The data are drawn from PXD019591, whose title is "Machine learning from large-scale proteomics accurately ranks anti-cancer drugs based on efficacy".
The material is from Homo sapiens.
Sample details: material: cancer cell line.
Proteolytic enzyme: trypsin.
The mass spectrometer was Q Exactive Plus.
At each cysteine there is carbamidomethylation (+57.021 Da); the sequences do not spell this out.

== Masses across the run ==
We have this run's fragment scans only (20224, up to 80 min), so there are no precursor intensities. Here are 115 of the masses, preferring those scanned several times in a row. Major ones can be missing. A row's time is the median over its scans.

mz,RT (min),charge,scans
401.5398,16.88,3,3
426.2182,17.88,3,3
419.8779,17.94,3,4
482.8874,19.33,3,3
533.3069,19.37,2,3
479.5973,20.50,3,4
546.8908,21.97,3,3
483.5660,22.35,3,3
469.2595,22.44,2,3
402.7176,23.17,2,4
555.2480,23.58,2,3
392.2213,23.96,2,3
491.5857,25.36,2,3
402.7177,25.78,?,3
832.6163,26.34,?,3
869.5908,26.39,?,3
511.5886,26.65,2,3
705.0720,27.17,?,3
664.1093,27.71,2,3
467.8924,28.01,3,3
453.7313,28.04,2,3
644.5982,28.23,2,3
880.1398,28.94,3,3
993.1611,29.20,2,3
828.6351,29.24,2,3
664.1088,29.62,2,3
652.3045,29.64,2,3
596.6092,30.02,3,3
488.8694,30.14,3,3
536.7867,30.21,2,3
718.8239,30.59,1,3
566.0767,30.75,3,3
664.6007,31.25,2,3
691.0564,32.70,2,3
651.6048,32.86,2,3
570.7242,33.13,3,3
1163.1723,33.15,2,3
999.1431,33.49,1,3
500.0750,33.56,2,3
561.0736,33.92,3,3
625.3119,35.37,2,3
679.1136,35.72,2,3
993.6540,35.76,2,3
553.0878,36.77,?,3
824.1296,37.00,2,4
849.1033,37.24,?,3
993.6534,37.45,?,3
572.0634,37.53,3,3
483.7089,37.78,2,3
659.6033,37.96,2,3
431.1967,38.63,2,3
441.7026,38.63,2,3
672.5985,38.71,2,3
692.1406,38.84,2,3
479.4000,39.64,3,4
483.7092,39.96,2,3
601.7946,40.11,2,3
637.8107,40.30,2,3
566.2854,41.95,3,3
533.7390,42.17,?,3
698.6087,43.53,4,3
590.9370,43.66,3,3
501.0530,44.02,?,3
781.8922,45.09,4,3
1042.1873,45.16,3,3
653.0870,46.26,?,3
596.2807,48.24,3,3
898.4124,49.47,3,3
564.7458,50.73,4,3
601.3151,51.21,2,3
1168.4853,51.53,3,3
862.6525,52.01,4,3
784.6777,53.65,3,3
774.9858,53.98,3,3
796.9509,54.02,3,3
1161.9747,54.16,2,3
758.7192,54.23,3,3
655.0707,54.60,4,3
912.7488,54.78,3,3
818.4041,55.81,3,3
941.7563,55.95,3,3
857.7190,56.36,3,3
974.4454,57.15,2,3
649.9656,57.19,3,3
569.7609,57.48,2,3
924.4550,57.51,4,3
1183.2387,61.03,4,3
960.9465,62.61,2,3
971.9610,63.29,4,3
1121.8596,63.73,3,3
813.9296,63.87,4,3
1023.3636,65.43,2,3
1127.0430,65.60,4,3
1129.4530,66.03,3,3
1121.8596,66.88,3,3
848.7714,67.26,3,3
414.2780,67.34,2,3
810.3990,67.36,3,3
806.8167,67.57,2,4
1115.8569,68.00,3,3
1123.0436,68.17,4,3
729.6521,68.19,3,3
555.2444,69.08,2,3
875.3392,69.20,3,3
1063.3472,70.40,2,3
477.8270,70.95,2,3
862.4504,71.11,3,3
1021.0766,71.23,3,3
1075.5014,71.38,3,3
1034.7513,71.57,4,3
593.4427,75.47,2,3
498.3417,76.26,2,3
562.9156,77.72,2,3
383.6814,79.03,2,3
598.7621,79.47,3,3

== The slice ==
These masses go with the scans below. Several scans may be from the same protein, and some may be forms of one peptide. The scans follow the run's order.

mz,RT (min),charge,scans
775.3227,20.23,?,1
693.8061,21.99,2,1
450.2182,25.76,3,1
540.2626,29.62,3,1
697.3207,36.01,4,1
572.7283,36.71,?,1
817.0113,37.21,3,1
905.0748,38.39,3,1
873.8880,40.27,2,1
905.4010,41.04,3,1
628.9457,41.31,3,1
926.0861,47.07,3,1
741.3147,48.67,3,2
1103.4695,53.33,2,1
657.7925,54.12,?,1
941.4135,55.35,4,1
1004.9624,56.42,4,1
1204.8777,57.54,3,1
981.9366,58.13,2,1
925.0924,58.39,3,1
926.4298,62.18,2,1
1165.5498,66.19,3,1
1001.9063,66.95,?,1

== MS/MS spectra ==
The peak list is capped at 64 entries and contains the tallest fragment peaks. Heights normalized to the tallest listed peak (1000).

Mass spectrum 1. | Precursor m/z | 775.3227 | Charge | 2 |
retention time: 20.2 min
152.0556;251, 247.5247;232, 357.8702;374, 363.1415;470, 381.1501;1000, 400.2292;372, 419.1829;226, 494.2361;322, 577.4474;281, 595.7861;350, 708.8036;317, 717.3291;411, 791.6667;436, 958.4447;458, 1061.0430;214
Fragment assignments: 381.1501 = b3; 363.1415 = b3-18; 958.4447 = y9-98; 400.2292 = y3; 494.2361 = b4; 708.8036 = y12-18^2
Likeliest peptide: DQHLNNSSSS[+79.9663]PQR
Assignment confidence: 0.65
Other candidates: DQHLNNS[+79.9663]SSSPQR 0.10; DQHLNNSS[+79.9663]SSPQR 0.10; DQHLNNSSS[+79.9663]SPQR 0.05
Protein: Pericentriolar material 1 protein (PCM1, Q15154)

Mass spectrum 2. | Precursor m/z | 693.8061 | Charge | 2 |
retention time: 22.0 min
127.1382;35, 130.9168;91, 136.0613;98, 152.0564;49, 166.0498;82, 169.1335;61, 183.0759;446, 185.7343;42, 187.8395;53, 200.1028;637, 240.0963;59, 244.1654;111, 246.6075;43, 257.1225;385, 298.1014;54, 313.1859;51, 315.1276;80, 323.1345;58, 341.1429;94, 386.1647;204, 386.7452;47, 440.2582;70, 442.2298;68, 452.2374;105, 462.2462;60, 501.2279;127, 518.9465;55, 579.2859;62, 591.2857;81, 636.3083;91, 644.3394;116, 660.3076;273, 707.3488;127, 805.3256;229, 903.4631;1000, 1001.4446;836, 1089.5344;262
Fragment assignments: 903.4631 = y9-98; 1001.4446 = y9; 200.1028 = b2; 183.0759 = b2-17; 257.1225 = b3; 1089.5344 = y11-98; 805.3256 = y7; 386.1647 = b4; 707.3488 = y7-98; 501.2279 = y9^2; 244.1654 = y2; 452.2374 = y9-98^2; 636.3083 = b7-17; 591.2857 = internal PVAGHE; 315.1276 = internal QGE; 442.2298 = y4-98; 579.2859 = y5-98; 462.2462 = internal PVAGH; 240.0963 = b3-17; 313.1859 = y3-98
Likeliest peptide: AQGEPVAGHES[+79.9663]PK
Assignment confidence: 0.99
Other candidates: n/a
Protein: Protein transport protein Sec31A (SEC31A, O94979)

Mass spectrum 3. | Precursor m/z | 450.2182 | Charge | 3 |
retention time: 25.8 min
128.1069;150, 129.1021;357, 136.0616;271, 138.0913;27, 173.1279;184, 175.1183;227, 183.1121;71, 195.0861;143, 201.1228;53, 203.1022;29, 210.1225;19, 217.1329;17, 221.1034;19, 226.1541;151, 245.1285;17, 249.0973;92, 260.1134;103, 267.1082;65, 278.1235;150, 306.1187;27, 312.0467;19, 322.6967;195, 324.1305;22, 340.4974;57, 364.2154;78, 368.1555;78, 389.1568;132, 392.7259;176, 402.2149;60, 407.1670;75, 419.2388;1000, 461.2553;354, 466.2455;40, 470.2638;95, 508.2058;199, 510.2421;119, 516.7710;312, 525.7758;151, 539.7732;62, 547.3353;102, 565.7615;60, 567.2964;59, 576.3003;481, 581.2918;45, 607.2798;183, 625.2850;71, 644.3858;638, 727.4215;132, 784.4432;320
Fragment assignments: 419.2388 = y3; 644.3858 = y5; 576.3003 = y10-98^2; 461.2553 = y8-98^2; 784.4432 = y7-98; 175.1183 = y1; 322.6967 = y5^2; 173.1279 = a2; 607.2798 = b6-98; 392.7259 = y7-98^2; 226.1541 = internal PK; 525.7758 = y9-98^2; 195.0861 = internal HG; 389.1568 = internal T[+79.9663]PK-18; 727.4215 = y6-98; 510.2421 = y8^2; 547.3353 = y4; 249.0973 = internal EH-18; 364.2154 = y6-98^2; 368.1555 = internal TEH; 407.1670 = internal T[+79.9663]PK; 183.1121 = b2-18; 625.2850 = y10^2; 267.1082 = internal EH; 565.7615 = y9-18^2; 402.2149 = y3-17; 340.4974 = y8^3; 201.1228 = b2; 306.1187 = internal EHG-18; 324.1305 = internal EHG; 210.1225 = y3^2; 217.1329 = internal PF-28; 245.1285 = internal PF
Likeliest peptide: VTEHGT[+79.9663]PKPFR
Assignment confidence: 0.99
Other candidates: n/a
Protein: Isoform 2 of Rho guanine nucleotide exchange factor 12 (ARHGEF12, Q9NZN5-2) (or a close relative)

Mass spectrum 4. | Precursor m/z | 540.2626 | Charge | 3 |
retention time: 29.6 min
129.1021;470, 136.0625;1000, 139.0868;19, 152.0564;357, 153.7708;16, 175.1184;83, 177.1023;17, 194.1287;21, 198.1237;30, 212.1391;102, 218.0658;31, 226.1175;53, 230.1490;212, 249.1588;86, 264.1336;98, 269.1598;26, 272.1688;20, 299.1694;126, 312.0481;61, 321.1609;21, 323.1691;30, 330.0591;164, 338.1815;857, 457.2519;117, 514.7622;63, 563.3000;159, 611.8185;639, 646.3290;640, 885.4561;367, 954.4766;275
Fragment assignments: 338.1815 = y2; 646.3290 = y11-98^2; 611.8185 = y10^2; 230.1490 = b2; 299.1694 = b3-98; 212.1391 = b2-18; 175.1184 = y1; 514.7622 = y8^2; 226.1175 = internal PQ; 323.1691 = internal PPQ; 198.1237 = internal PQ-28
Likeliest peptide: TKS[+79.9663]PPQPPRPDYR
Assignment confidence: 0.99
Other candidates: n/a
Protein: SH2 domain-containing adapter protein B (SHB, Q15464)

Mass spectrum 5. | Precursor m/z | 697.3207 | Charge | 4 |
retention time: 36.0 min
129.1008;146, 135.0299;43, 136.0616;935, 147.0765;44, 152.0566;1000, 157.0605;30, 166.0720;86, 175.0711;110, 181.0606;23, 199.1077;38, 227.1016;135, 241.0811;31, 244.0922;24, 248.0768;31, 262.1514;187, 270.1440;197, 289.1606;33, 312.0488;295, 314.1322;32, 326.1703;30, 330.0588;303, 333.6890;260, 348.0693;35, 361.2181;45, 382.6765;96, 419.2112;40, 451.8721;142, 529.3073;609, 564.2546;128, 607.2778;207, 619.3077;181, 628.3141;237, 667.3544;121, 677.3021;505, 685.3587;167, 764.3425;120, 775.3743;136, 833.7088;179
Fragment assignments: 529.3073 = y5; 677.3021 = y12^2; 628.3141 = y12-98^2; 607.2778 = internal PLDHGS; 270.1440 = b3-18; 262.1514 = y2; 833.7088 = y23^3; 685.3587 = y7-98; 451.8721 = y12^3; 564.2546 = y10^2; 175.0711 = b2; 361.2181 = y3; 147.0765 = a2; 314.1322 = internal PES; 326.1703 = internal PLD; 157.0605 = b2-18
Likeliest peptide: SSLPLDHGSPAQENPESEKSS[+79.9663]PAVSR
Assignment confidence: 0.70
Other candidates: SSLPLDHGSPAQENPESEKS[+79.9663]SPAVSR 0.15
Protein: DENN domain-containing protein 4C (DENND4C, Q5VZ89)

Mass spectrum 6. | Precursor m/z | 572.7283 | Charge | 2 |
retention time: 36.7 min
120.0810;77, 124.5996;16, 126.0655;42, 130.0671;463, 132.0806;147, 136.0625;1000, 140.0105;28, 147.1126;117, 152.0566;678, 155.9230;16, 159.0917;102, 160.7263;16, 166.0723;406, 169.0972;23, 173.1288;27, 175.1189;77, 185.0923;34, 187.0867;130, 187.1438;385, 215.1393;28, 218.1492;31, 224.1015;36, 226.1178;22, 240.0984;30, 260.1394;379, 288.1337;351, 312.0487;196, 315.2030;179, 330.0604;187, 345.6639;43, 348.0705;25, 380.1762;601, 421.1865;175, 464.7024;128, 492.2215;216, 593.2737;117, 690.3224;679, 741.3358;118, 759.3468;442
Fragment assignments: 690.3224 = y7; 380.1762 = y8-98^2; 759.3468 = y8-98; 260.1394 = a2; 288.1337 = b2; 492.2215 = y5; 421.1865 = y4; 147.1126 = y1; 593.2737 = y6; 159.0917 = imm. W; 345.6639 = y7^2
Likeliest peptide: TWS[+79.9663]PTACGGK
Assignment confidence: 0.99
Other candidates: n/a
Protein: SH2 domain-containing adapter protein B (SHB, Q15464)

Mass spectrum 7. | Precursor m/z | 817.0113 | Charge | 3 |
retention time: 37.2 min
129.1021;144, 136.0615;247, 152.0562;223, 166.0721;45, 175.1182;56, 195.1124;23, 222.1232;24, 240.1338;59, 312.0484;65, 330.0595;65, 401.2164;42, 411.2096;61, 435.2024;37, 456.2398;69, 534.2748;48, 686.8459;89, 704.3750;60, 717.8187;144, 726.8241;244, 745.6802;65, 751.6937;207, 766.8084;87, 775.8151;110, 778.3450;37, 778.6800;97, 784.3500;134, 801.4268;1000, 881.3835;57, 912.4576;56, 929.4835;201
Fragment assignments: 801.4268 = y7; 929.4835 = y8; 784.3500 = parent-98^3; 775.8151 = b14-98^2; 686.8459 = y12^2; 456.2398 = y8-18^2; 411.2096 = b4-98; 704.3750 = y6; 175.1182 = y1; 912.4576 = y8-17; 534.2748 = y4; 401.2164 = y7^2; 435.2024 = y3
Likeliest peptide: ARNS[+79.9663]GTQS[+79.9663]DGEEKQPGLVMER
Assignment confidence: 0.45
Other candidates: ARNS[+79.9663]GT[+79.9663]QSDGEEKQPGLVMER 0.30; ARNSGT[+79.9663]QS[+79.9663]DGEEKQPGLVMER 0.10
Protein: LLGL scribble cell polarity complex component 2 (LLGL2, Q6P1M3)

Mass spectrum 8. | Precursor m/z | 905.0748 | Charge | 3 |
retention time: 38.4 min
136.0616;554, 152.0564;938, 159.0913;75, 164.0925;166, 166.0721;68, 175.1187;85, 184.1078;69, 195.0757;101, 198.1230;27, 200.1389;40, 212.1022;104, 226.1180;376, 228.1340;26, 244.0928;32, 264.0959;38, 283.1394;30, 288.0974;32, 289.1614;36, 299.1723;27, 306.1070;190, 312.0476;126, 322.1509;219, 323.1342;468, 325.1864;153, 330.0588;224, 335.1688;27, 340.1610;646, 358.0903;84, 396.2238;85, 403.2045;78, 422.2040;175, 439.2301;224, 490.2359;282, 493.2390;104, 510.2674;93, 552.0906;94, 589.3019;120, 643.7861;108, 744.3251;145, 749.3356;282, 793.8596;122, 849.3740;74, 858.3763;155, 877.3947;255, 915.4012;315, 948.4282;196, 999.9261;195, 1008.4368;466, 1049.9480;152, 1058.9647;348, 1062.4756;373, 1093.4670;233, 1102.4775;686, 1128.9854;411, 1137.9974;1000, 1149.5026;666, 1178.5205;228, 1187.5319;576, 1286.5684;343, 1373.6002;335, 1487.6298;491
Fragment assignments: 1137.9974 = y20^2; 1102.4775 = y19^2; 1149.5026 = y10; 340.1610 = b3; 1187.5319 = y21^2; 1487.6298 = y13; 323.1342 = b3-17; 1008.4368 = y17^2; 1128.9854 = y20-18^2; 226.1180 = internal PQ; 1062.4756 = y9; 1058.9647 = y18^2; 1286.5684 = y11; 1373.6002 = y12; 915.4012 = y16^2; 490.2359 = y4; 749.3356 = y6; 877.3947 = y7; 1093.4670 = y19-18^2; 1178.5205 = y21-18^2; 439.2301 = b4; 322.1509 = b3-18; 948.4282 = y8; 999.9261 = y17-17^2; 422.2040 = b4-17; 858.3763 = y15^2; 325.1864 = internal PQV; 1049.9480 = y18-18^2; 744.3251 = y13^2; 793.8596 = y14^2; 589.3019 = y5; 643.7861 = y11^2; 493.2390 = b5-17; 212.1022 = b2; 195.0757 = b2-17; 510.2674 = b5; 396.2238 = internal PQVA; 175.1187 = y1; 403.2045 = y3; 159.0913 = imm. W; 849.3740 = y15-18^2; 184.1078 = a2; 200.1389 = internal QV-28; 289.1614 = y2; 244.0928 = internal NE; 198.1230 = internal PQ-28; 299.1723 = internal QVA; 228.1340 = internal QV
Likeliest peptide: NPQVASTWNEVNSHSNAQCVSNNR
Assignment confidence: 0.99
Other candidates: n/a
Protein: Pericentriolar material 1 protein (PCM1, Q15154)

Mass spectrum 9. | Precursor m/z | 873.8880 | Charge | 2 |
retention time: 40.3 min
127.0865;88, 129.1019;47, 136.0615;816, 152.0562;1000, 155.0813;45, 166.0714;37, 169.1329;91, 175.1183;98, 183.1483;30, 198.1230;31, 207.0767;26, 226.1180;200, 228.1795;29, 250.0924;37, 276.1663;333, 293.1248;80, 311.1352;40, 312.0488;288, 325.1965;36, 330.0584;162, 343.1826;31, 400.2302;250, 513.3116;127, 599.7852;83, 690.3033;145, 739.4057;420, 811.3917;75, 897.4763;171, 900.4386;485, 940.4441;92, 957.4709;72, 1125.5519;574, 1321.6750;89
Fragment assignments: 739.4057 = y6; 400.2302 = y3; 897.4763 = y8; 513.3116 = y4; 175.1183 = y1; 127.0865 = a2; 155.0813 = b2; 311.1352 = b4-98
Likeliest peptide: GPSS[+79.9663]PTNESAPELPQR
Assignment confidence: 0.65
Other candidates: GPS[+79.9663]SPTNESAPELPQR 0.15; GPSSPT[+79.9663]NESAPELPQR 0.05
Protein: WAS/WASL-interacting protein family member 2 (WIPF2, Q8TF74)

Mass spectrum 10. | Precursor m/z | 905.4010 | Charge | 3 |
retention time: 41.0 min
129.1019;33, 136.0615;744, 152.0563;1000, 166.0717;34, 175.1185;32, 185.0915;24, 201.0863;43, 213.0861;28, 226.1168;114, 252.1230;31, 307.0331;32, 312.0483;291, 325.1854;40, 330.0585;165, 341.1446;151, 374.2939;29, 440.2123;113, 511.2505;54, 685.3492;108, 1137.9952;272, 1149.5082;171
Against scan 8, this peptide measures about 0.98 Da heavier. Shared peaks include that scan's y1, y10 and y20^2. Moved by the same mass: scan 8's b2 to 213.0861, b3 to 341.1446, b4 to 440.2123, b5 to 511.2505.
Fragment assignments: 1137.9952 = y20^2; 1149.5082 = y10; 341.1446 = b3; 440.2123 = b4; 511.2505 = b5; 325.1854 = internal PQV; 175.1185 = y1; 213.0861 = b2; 185.0915 = a2
Likeliest peptide: N[+0.9840]PQVASTWNEVNSHSNAQCVSNNR
Assignment confidence: 0.85
Other candidates: n/a
Protein: Pericentriolar material 1 protein (PCM1, Q15154)

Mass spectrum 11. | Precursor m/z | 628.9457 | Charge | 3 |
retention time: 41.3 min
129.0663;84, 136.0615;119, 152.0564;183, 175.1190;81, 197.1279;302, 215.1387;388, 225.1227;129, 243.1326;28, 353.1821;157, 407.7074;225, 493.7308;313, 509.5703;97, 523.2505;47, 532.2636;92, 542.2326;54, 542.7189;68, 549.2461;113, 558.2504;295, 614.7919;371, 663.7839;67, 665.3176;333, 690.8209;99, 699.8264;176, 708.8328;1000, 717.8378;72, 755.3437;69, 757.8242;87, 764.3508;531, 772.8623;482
Fragment assignments: 708.8328 = y13-98^2; 772.8623 = y14-98^2; 215.1387 = a2; 614.7919 = y11-98^2; 665.3176 = y12-98^2; 493.7308 = y9-98^2; 558.2504 = y10-98^2; 407.7074 = y7-98^2; 353.1821 = b3-18; 225.1227 = b2-18; 532.2636 = y4; 757.8242 = y13^2; 175.1190 = y1; 542.7189 = y9^2; 663.7839 = y11^2; 243.1326 = b2
Likeliest peptide: EIQSTLEGDRGS[+79.9663]GNWR
Assignment confidence: 0.99
Other candidates: n/a
Protein: LLGL scribble cell polarity complex component 2 (LLGL2, Q6P1M3)

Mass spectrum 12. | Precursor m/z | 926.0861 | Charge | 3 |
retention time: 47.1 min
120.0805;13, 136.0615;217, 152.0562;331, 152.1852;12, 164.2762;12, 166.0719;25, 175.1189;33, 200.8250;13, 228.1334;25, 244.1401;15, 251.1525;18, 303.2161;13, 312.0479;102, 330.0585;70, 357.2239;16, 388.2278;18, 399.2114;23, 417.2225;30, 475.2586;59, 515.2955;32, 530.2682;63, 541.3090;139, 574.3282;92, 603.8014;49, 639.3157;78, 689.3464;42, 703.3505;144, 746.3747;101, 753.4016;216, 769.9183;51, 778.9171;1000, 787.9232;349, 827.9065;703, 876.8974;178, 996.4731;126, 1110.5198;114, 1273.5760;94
Fragment assignments: 703.3505 = b13-98^2; 996.4731 = y10; 1110.5198 = y11; 746.3747 = y8; 1273.5760 = y12; 574.3282 = y6; 639.3157 = b12-98^2; 530.2682 = b10-98^2; 475.2586 = y5; 603.8014 = b11-98^2; 689.3464 = y7; 175.1189 = y1; 388.2278 = y4; 120.0805 = imm. F
Likeliest peptide: NGLHRPVS[+79.9663]TDFAQYNSYGDVSGGVR
Assignment confidence: 0.60
Other candidates: NGLHRPVST[+79.9663]DFAQYNSYGDVSGGVR 0.40
Protein: Actin-binding LIM protein 1 (ABLIM1, O14639)

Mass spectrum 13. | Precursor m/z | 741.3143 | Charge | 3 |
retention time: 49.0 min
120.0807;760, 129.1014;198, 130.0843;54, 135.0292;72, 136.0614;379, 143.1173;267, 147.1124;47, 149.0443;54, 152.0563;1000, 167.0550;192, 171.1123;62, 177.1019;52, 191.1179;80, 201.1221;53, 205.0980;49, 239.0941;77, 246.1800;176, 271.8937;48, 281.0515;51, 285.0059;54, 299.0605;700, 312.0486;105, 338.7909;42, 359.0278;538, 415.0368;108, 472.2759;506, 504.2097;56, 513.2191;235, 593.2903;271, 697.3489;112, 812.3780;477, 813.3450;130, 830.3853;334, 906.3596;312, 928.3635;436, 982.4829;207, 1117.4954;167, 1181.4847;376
Fragment assignments: 120.0807 = imm. F; 472.2759 = y4; 928.3635 = y8; 1181.4847 = b12; 830.3853 = y8-98; 906.3596 = b9; 129.1014 = y1-18; 246.1800 = y2; 813.3450 = y7; 191.1179 = a2; 130.0843 = y1-17; 147.1124 = y1
Likeliest peptide: FAM[+15.9949]MHGGTGFAGIDSSS[+79.9663]PEVK
Assignment confidence: 0.65
Other candidates: FAM[+15.9949]MHGGTGFAGIDSS[+79.9663]SPEVK 0.15
Protein: Poly(rC)-binding protein 1 (PCBP1, Q15365), if the peptide is right

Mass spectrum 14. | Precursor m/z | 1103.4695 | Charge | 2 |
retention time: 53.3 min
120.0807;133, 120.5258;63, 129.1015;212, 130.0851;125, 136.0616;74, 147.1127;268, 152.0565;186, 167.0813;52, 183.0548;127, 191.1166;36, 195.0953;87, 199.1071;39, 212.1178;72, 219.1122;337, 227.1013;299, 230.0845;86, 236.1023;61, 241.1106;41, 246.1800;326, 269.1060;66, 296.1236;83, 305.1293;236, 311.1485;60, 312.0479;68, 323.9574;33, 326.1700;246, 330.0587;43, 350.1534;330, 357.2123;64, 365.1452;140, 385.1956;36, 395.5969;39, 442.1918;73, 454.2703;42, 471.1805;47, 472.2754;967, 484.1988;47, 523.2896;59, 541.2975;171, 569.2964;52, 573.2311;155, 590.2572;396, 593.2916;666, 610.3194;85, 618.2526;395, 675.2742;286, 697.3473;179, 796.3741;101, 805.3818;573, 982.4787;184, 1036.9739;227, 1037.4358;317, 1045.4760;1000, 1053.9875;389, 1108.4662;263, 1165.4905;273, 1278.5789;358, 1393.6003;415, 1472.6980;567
Fragment assignments: 472.2754 = y4; 1393.6003 = b14; 590.2572 = a5; 618.2526 = b5; 1278.5789 = b13; 219.1122 = b2; 350.1534 = b3; 246.1800 = y2; 1037.4358 = b10; 227.1013 = internal PE; 675.2742 = b6; 1165.4905 = b12; 147.1127 = y1; 1108.4662 = b11; 326.1700 = internal PEV; 129.1015 = y1-18; 541.2975 = y5-98; 120.0807 = imm. F; 130.0851 = y1-17; 269.1060 = internal MH; 357.2123 = y3-18; 471.1805 = internal AMMH; 454.2703 = y4-18; 241.1106 = internal MH-28; 199.1071 = internal PE-28; 191.1166 = a2
Likeliest peptide: FAMMHGGTGFAGIDSSS[+79.9663]PEVK
Assignment confidence: 0.85
Other candidates: FAMMHGGTGFAGIDS[+79.9663]SSPEVK 0.05; FAMMHGGTGFAGIDSS[+79.9663]SPEVK 0.05
Protein: Poly(rC)-binding protein 1 (PCBP1, Q15365)

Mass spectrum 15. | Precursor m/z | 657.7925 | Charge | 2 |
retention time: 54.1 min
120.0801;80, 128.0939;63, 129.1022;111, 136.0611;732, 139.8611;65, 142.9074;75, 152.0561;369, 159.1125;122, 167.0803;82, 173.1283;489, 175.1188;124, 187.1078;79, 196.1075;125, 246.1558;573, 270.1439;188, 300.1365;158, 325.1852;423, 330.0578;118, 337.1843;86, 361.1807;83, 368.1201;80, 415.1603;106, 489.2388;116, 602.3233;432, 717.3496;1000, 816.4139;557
Fragment assignments: 717.3496 = y6; 246.1558 = y2; 816.4139 = y7; 602.3233 = y5; 270.1439 = b3-98; 175.1188 = y1; 489.2388 = y4; 361.1807 = y3; 368.1201 = b3
Likeliest peptide: S[+79.9663]LSMVDLQDAR
Assignment confidence: 0.55
Other candidates: SLS[+79.9663]MVDLQDAR 0.45
Protein: Disabled homolog 2-interacting protein (DAB2IP, Q5VWQ8)

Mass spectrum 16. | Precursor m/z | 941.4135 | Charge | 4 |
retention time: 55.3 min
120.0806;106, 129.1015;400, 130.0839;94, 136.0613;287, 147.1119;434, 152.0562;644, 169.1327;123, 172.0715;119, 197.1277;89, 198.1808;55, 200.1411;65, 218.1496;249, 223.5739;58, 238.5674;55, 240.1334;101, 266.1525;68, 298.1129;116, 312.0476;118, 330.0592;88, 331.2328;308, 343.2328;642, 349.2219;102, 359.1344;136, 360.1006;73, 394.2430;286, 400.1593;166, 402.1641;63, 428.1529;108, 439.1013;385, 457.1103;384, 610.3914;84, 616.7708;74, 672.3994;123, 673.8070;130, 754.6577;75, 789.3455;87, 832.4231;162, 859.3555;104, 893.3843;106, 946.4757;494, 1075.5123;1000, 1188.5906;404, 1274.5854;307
Fragment assignments: 1075.5123 = y9; 946.4757 = y8; 147.1119 = y1; 1188.5906 = y10; 129.1015 = y1-18; 331.2328 = y3; 1274.5854 = y23^2; 218.1496 = y2; 832.4231 = y7; 672.3994 = y6; 172.0715 = b2; 298.1129 = b4-98; 120.0806 = imm. F; 130.0839 = y1-17; 360.1006 = internal EDD
Likeliest peptide: NGGS[+79.9663]FEDDLSLGAEANHLHESDAQIENCNNILAK
Assignment confidence: 0.55
Other candidates: NGGSFEDDLS[+79.9663]LGAEANHLHESDAQIENCNNILAK 0.30
Protein: Protein ITPRID2 (ITPRID2, P28290)

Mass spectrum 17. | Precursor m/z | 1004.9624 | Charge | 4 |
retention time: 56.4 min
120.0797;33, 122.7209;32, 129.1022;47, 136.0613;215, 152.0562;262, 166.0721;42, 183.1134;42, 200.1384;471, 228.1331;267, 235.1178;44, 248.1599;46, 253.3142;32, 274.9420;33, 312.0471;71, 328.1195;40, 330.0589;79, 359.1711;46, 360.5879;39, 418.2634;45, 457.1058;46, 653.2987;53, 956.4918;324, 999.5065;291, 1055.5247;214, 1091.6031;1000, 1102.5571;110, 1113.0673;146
Fragment assignments: 1091.6031 = y10; 200.1384 = a2; 956.4918 = y18^2; 228.1331 = b2; 1055.5247 = y20-17^2; 129.1022 = y1-18; 359.1711 = b3; 248.1599 = y2; 418.2634 = y4; 235.1178 = internal PH; 120.0797 = imm. F
Likeliest peptide: NIMTQQKDS[+79.9663]FEMEEVQSTEGEAPHVPATYQLGLTK
Assignment confidence: 0.25
Other candidates: NIMTQQKDSFEMEEVQS[+79.9663]TEGEAPHVPATYQLGLTK 0.20; NIMT[+79.9663]QQKDSFEMEEVQSTEGEAPHVPATYQLGLTK 0.10
Protein: Protein ITPRID2 (ITPRID2, P28290), if the peptide is right

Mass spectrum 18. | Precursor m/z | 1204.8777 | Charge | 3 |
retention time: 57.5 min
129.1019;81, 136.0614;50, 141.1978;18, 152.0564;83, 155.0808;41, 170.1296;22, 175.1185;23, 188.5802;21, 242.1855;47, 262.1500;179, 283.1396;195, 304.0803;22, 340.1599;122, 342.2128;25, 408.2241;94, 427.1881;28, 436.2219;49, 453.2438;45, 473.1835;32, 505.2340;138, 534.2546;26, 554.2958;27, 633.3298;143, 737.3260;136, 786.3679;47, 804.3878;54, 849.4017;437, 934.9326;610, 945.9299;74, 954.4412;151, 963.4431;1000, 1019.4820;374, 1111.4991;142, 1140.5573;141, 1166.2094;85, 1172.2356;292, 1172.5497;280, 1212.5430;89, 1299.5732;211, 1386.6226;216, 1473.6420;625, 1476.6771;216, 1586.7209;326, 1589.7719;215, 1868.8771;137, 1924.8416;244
Fragment assignments: 963.4431 = y18^2; 1473.6420 = y13; 934.9326 = y17^2; 849.4017 = y7; 1586.7209 = y14; 1476.6771 = b13-98; 1386.6226 = y12; 1589.7719 = b14-98; 1299.5732 = y11; 283.1396 = internal PGQ; 262.1500 = y2; 954.4412 = y18-18^2; 633.3298 = y5; 1111.4991 = y9; 505.2340 = y4; 1868.8771 = y17; 737.3260 = y13^2; 340.1599 = internal GPGQ; 1212.5430 = y10; 804.3878 = b7-98; 242.1855 = b2; 155.0808 = internal GP; 473.1835 = internal DDLE; 554.2958 = b5-98; 175.1185 = y1
Likeliest peptide: KIS[+79.9663]ENSYSLDDLEIGPGQLSSSTFDSEKNESR
Assignment confidence: 0.60
Other candidates: KISENS[+79.9663]YSLDDLEIGPGQLSSSTFDSEKNESR 0.20; KISENSYS[+79.9663]LDDLEIGPGQLSSSTFDSEKNESR 0.15
Protein: LIM domain and actin-binding protein 1 (LIMA1, Q9UHB6)

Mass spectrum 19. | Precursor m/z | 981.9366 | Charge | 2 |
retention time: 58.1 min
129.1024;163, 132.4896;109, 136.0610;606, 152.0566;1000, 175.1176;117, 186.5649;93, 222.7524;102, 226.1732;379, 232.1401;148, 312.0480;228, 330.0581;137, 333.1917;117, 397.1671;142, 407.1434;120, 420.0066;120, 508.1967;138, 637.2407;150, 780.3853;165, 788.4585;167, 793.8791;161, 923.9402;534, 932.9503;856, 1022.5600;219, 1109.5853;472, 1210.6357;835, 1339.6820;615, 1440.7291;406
Fragment assignments: 932.9503 = parent-98^2; 1210.6357 = y11; 1339.6820 = y12; 1109.5853 = y10; 1440.7291 = y13; 1022.5600 = y9; 788.4585 = y7; 780.3853 = y14-18^2; 232.1401 = y2; 175.1176 = y1; 333.1917 = y3
Likeliest peptide: MS[+79.9663]SHTETSSFLQTLTGR
Assignment confidence: 0.55
Other candidates: MSS[+79.9663]HTETSSFLQTLTGR 0.45
Protein: Dedicator of cytokinesis protein 7 (DOCK7, Q96N67)

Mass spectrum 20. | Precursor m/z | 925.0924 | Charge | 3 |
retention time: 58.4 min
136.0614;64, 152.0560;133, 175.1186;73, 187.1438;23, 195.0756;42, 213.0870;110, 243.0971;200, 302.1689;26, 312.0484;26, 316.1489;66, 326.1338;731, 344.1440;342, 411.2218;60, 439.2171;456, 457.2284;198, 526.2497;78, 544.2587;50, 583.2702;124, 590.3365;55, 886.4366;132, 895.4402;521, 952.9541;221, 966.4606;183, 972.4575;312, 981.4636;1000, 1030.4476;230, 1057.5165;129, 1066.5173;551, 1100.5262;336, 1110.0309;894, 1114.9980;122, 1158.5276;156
Fragment assignments: 981.4636 = y22-98^2; 1110.0309 = y25-98^2; 326.1338 = b3-18; 1066.5173 = y24-98^2; 895.4402 = y20-98^2; 439.2171 = b4-18; 344.1440 = b3; 1030.4476 = y22^2; 952.9541 = y21-98^2; 243.0971 = b2; 457.2284 = b4; 583.2702 = b6-18; 526.2497 = b5-18; 175.1186 = y1; 316.1489 = a3; 590.3365 = y5; 544.2587 = b5; 302.1689 = internal TLS
Likeliest peptide: [+42.0106]-AETLSGLGDSGAAGAAALSSASS[+79.9663]ETGTRR
Assignment confidence: 0.25
Other candidates: [+42.0106]-AETLSGLGDSGAAGAAALSSAS[+79.9663]SETGTRR 0.25; [+42.0106]-AETLSGLGDSGAAGAAALSS[+79.9663]ASSETGTRR 0.25; [+42.0106]-AETLSGLGDSGAAGAAALS[+79.9663]SASSETGTRR 0.05
Protein: Scaffold attachment factor B1 (SAFB, Q15424), if the peptide is right

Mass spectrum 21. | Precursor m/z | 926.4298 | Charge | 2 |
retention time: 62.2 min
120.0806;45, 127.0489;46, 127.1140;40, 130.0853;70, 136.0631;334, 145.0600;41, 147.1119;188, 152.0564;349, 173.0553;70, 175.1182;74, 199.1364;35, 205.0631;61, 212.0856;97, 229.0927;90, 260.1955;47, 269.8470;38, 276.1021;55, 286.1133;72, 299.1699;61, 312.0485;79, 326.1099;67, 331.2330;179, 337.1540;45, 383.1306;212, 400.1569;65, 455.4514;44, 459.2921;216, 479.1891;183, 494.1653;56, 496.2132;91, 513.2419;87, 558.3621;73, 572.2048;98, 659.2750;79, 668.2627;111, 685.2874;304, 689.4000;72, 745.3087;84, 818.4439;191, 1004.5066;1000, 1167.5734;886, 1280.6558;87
Fragment assignments: 1004.5066 = y9; 1167.5734 = y10; 685.2874 = b7; 459.2921 = y4; 818.4439 = y7; 147.1119 = y1; 331.2330 = y3; 668.2627 = b7-17; 572.2048 = b6; 229.0927 = internal NN; 1280.6558 = y11; 558.3621 = y5; 286.1133 = internal GNN; 689.4000 = y6; 173.0553 = b1; 130.0853 = y1-17; 326.1099 = b4-18; 299.1699 = internal VQA; 260.1955 = y2; 145.0600 = a1
Likeliest peptide: [+43.0058]-EGGGNNLYGEEMVQALK
Assignment confidence: 0.85
Other candidates: n/a
Protein: Glutathione synthetase (GSS, P48637)

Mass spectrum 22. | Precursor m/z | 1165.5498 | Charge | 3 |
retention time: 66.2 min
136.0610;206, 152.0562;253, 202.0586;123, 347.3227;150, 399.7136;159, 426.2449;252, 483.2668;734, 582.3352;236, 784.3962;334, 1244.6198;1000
Fragment assignments: 1244.6198 = y12; 483.2668 = y5; 784.3962 = y8; 426.2449 = y4; 582.3352 = y6
Likeliest peptide: ILHTLLAS[+79.9663]GEDALDFTQESEPSYISDVGPPGR
Assignment confidence: 0.20
Other candidates: ILHT[+79.9663]LLASGEDALDFTQESEPSYISDVGPPGR 0.15; ILHTLLASGEDALDFTQES[+79.9663]EPSYISDVGPPGR 0.15; ILHTLLASGEDALDFT[+79.9663]QESEPSYISDVGPPGR 0.10
Protein: Nuclear pore complex protein Nup93 (NUP93, Q8N1F7), if the peptide is right

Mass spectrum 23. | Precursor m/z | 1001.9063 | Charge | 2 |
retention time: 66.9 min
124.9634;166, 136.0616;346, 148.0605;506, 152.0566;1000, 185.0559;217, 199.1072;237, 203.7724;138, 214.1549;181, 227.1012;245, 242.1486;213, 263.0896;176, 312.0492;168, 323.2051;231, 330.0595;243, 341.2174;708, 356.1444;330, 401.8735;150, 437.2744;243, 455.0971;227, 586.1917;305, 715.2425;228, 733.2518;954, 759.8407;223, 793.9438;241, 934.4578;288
Fragment assignments: 733.2518 = y6; 341.2174 = b3; 148.0605 = y1; 356.1444 = internal PEE; 227.1012 = internal PE; 437.2744 = b4-17; 199.1072 = internal PE-28; 323.2051 = b3-18; 715.2425 = y6-18; 242.1486 = b2; 214.1549 = a2; 263.0896 = y2
Likeliest peptide: QLVIYEEIS[+79.9663]DPEEDDE
Assignment confidence: 0.70
Other candidates: QLVIY[+79.9663]EEISDPEEDDE 0.20
Protein: Protein SSX2 (SSX2, Q16385) (or a close relative)

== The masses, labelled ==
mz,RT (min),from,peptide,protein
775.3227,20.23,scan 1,DQHLNNSSSS[+79.9663]PQR (site uncertain),PCM1
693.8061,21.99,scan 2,AQGEPVAGHES[+79.9663]PK,SEC31A
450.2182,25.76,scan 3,VTEHGT[+79.9663]PKPFR,ARHGEF12 (or a close relative)
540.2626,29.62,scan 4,TKS[+79.9663]PPQPPRPDYR,SHB
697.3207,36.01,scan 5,SSLPLDHGSPAQENPESEKSS[+79.9663]PAVSR (site uncertain),DENND4C
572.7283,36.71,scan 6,TWS[+79.9663]PTACGGK,SHB
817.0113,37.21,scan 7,ARNS[+79.9663]GTQS[+79.9663]DGEEKQPGLVMER (site uncertain),LLGL2
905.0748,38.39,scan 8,NPQVASTWNEVNSHSNAQCVSNNR,PCM1
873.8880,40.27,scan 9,GPSS[+79.9663]PTNESAPELPQR (site uncertain),WIPF2
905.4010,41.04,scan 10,N[+0.9840]PQVASTWNEVNSHSNAQCVSNNR,PCM1
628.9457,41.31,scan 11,EIQSTLEGDRGS[+79.9663]GNWR,LLGL2
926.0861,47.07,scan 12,NGLHRPVS[+79.9663]TDFAQYNSYGDVSGGVR (site uncertain),ABLIM1
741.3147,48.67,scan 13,FAM[+15.9949]MHGGTGFAGIDSSS[+79.9663]PEVK (uncertain),"PCBP1, if the peptide is right"
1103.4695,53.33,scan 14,FAMMHGGTGFAGIDSSS[+79.9663]PEVK (site uncertain),PCBP1
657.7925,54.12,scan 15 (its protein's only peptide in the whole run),S[+79.9663]LSMVDLQDAR (site uncertain),DAB2IP (rests on one peptide)
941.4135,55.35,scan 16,NGGS[+79.9663]FEDDLSLGAEANHLHESDAQIENCNNILAK (site uncertain),ITPRID2
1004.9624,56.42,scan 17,NIMTQQKDS[+79.9663]FEMEEVQSTEGEAPHVPATYQLGLTK (only a guess),"ITPRID2, if the peptide is right"
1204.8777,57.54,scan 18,KIS[+79.9663]ENSYSLDDLEIGPGQLSSSTFDSEKNESR (site uncertain),LIMA1
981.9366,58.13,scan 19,MS[+79.9663]SHTETSSFLQTLTGR (site uncertain),DOCK7
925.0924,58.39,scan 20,[+42.0106]-AETLSGLGDSGAAGAAALSSASS[+79.9663]ETGTRR (only a guess),"SAFB, if the peptide is right"
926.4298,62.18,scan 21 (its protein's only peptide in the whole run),[+43.0058]-EGGGNNLYGEEMVQALK,GSS (rests on one peptide)
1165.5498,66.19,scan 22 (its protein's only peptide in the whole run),ILHTLLAS[+79.9663]GEDALDFTQESEPSYISDVGPPGR (only a guess),"NUP93, if the peptide is right (rests on one peptide)"
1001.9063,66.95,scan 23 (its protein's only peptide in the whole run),QLVIYEEIS[+79.9663]DPEEDDE (site uncertain),SSX2 (or a close relative) (rests on one peptide)

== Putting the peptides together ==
- Scans 1, 8 and 10: 2 peptides of Pericentriolar material 1 protein (PCM1, Q15154). These scans cover residues 422-434 and 550-573 of its 2024 residues.
- Scans 4 and 6: 2 peptides of SH2 domain-containing adapter protein B (SHB, Q15464). These scans cover residues 16-28 and 209-218 of its 509 residues.
- Scans 7 and 11: 2 peptides of LLGL scribble cell polarity complex component 2 (LLGL2, Q6P1M3). These scans cover residues 958-978 and 989-1004 of its 1020 residues.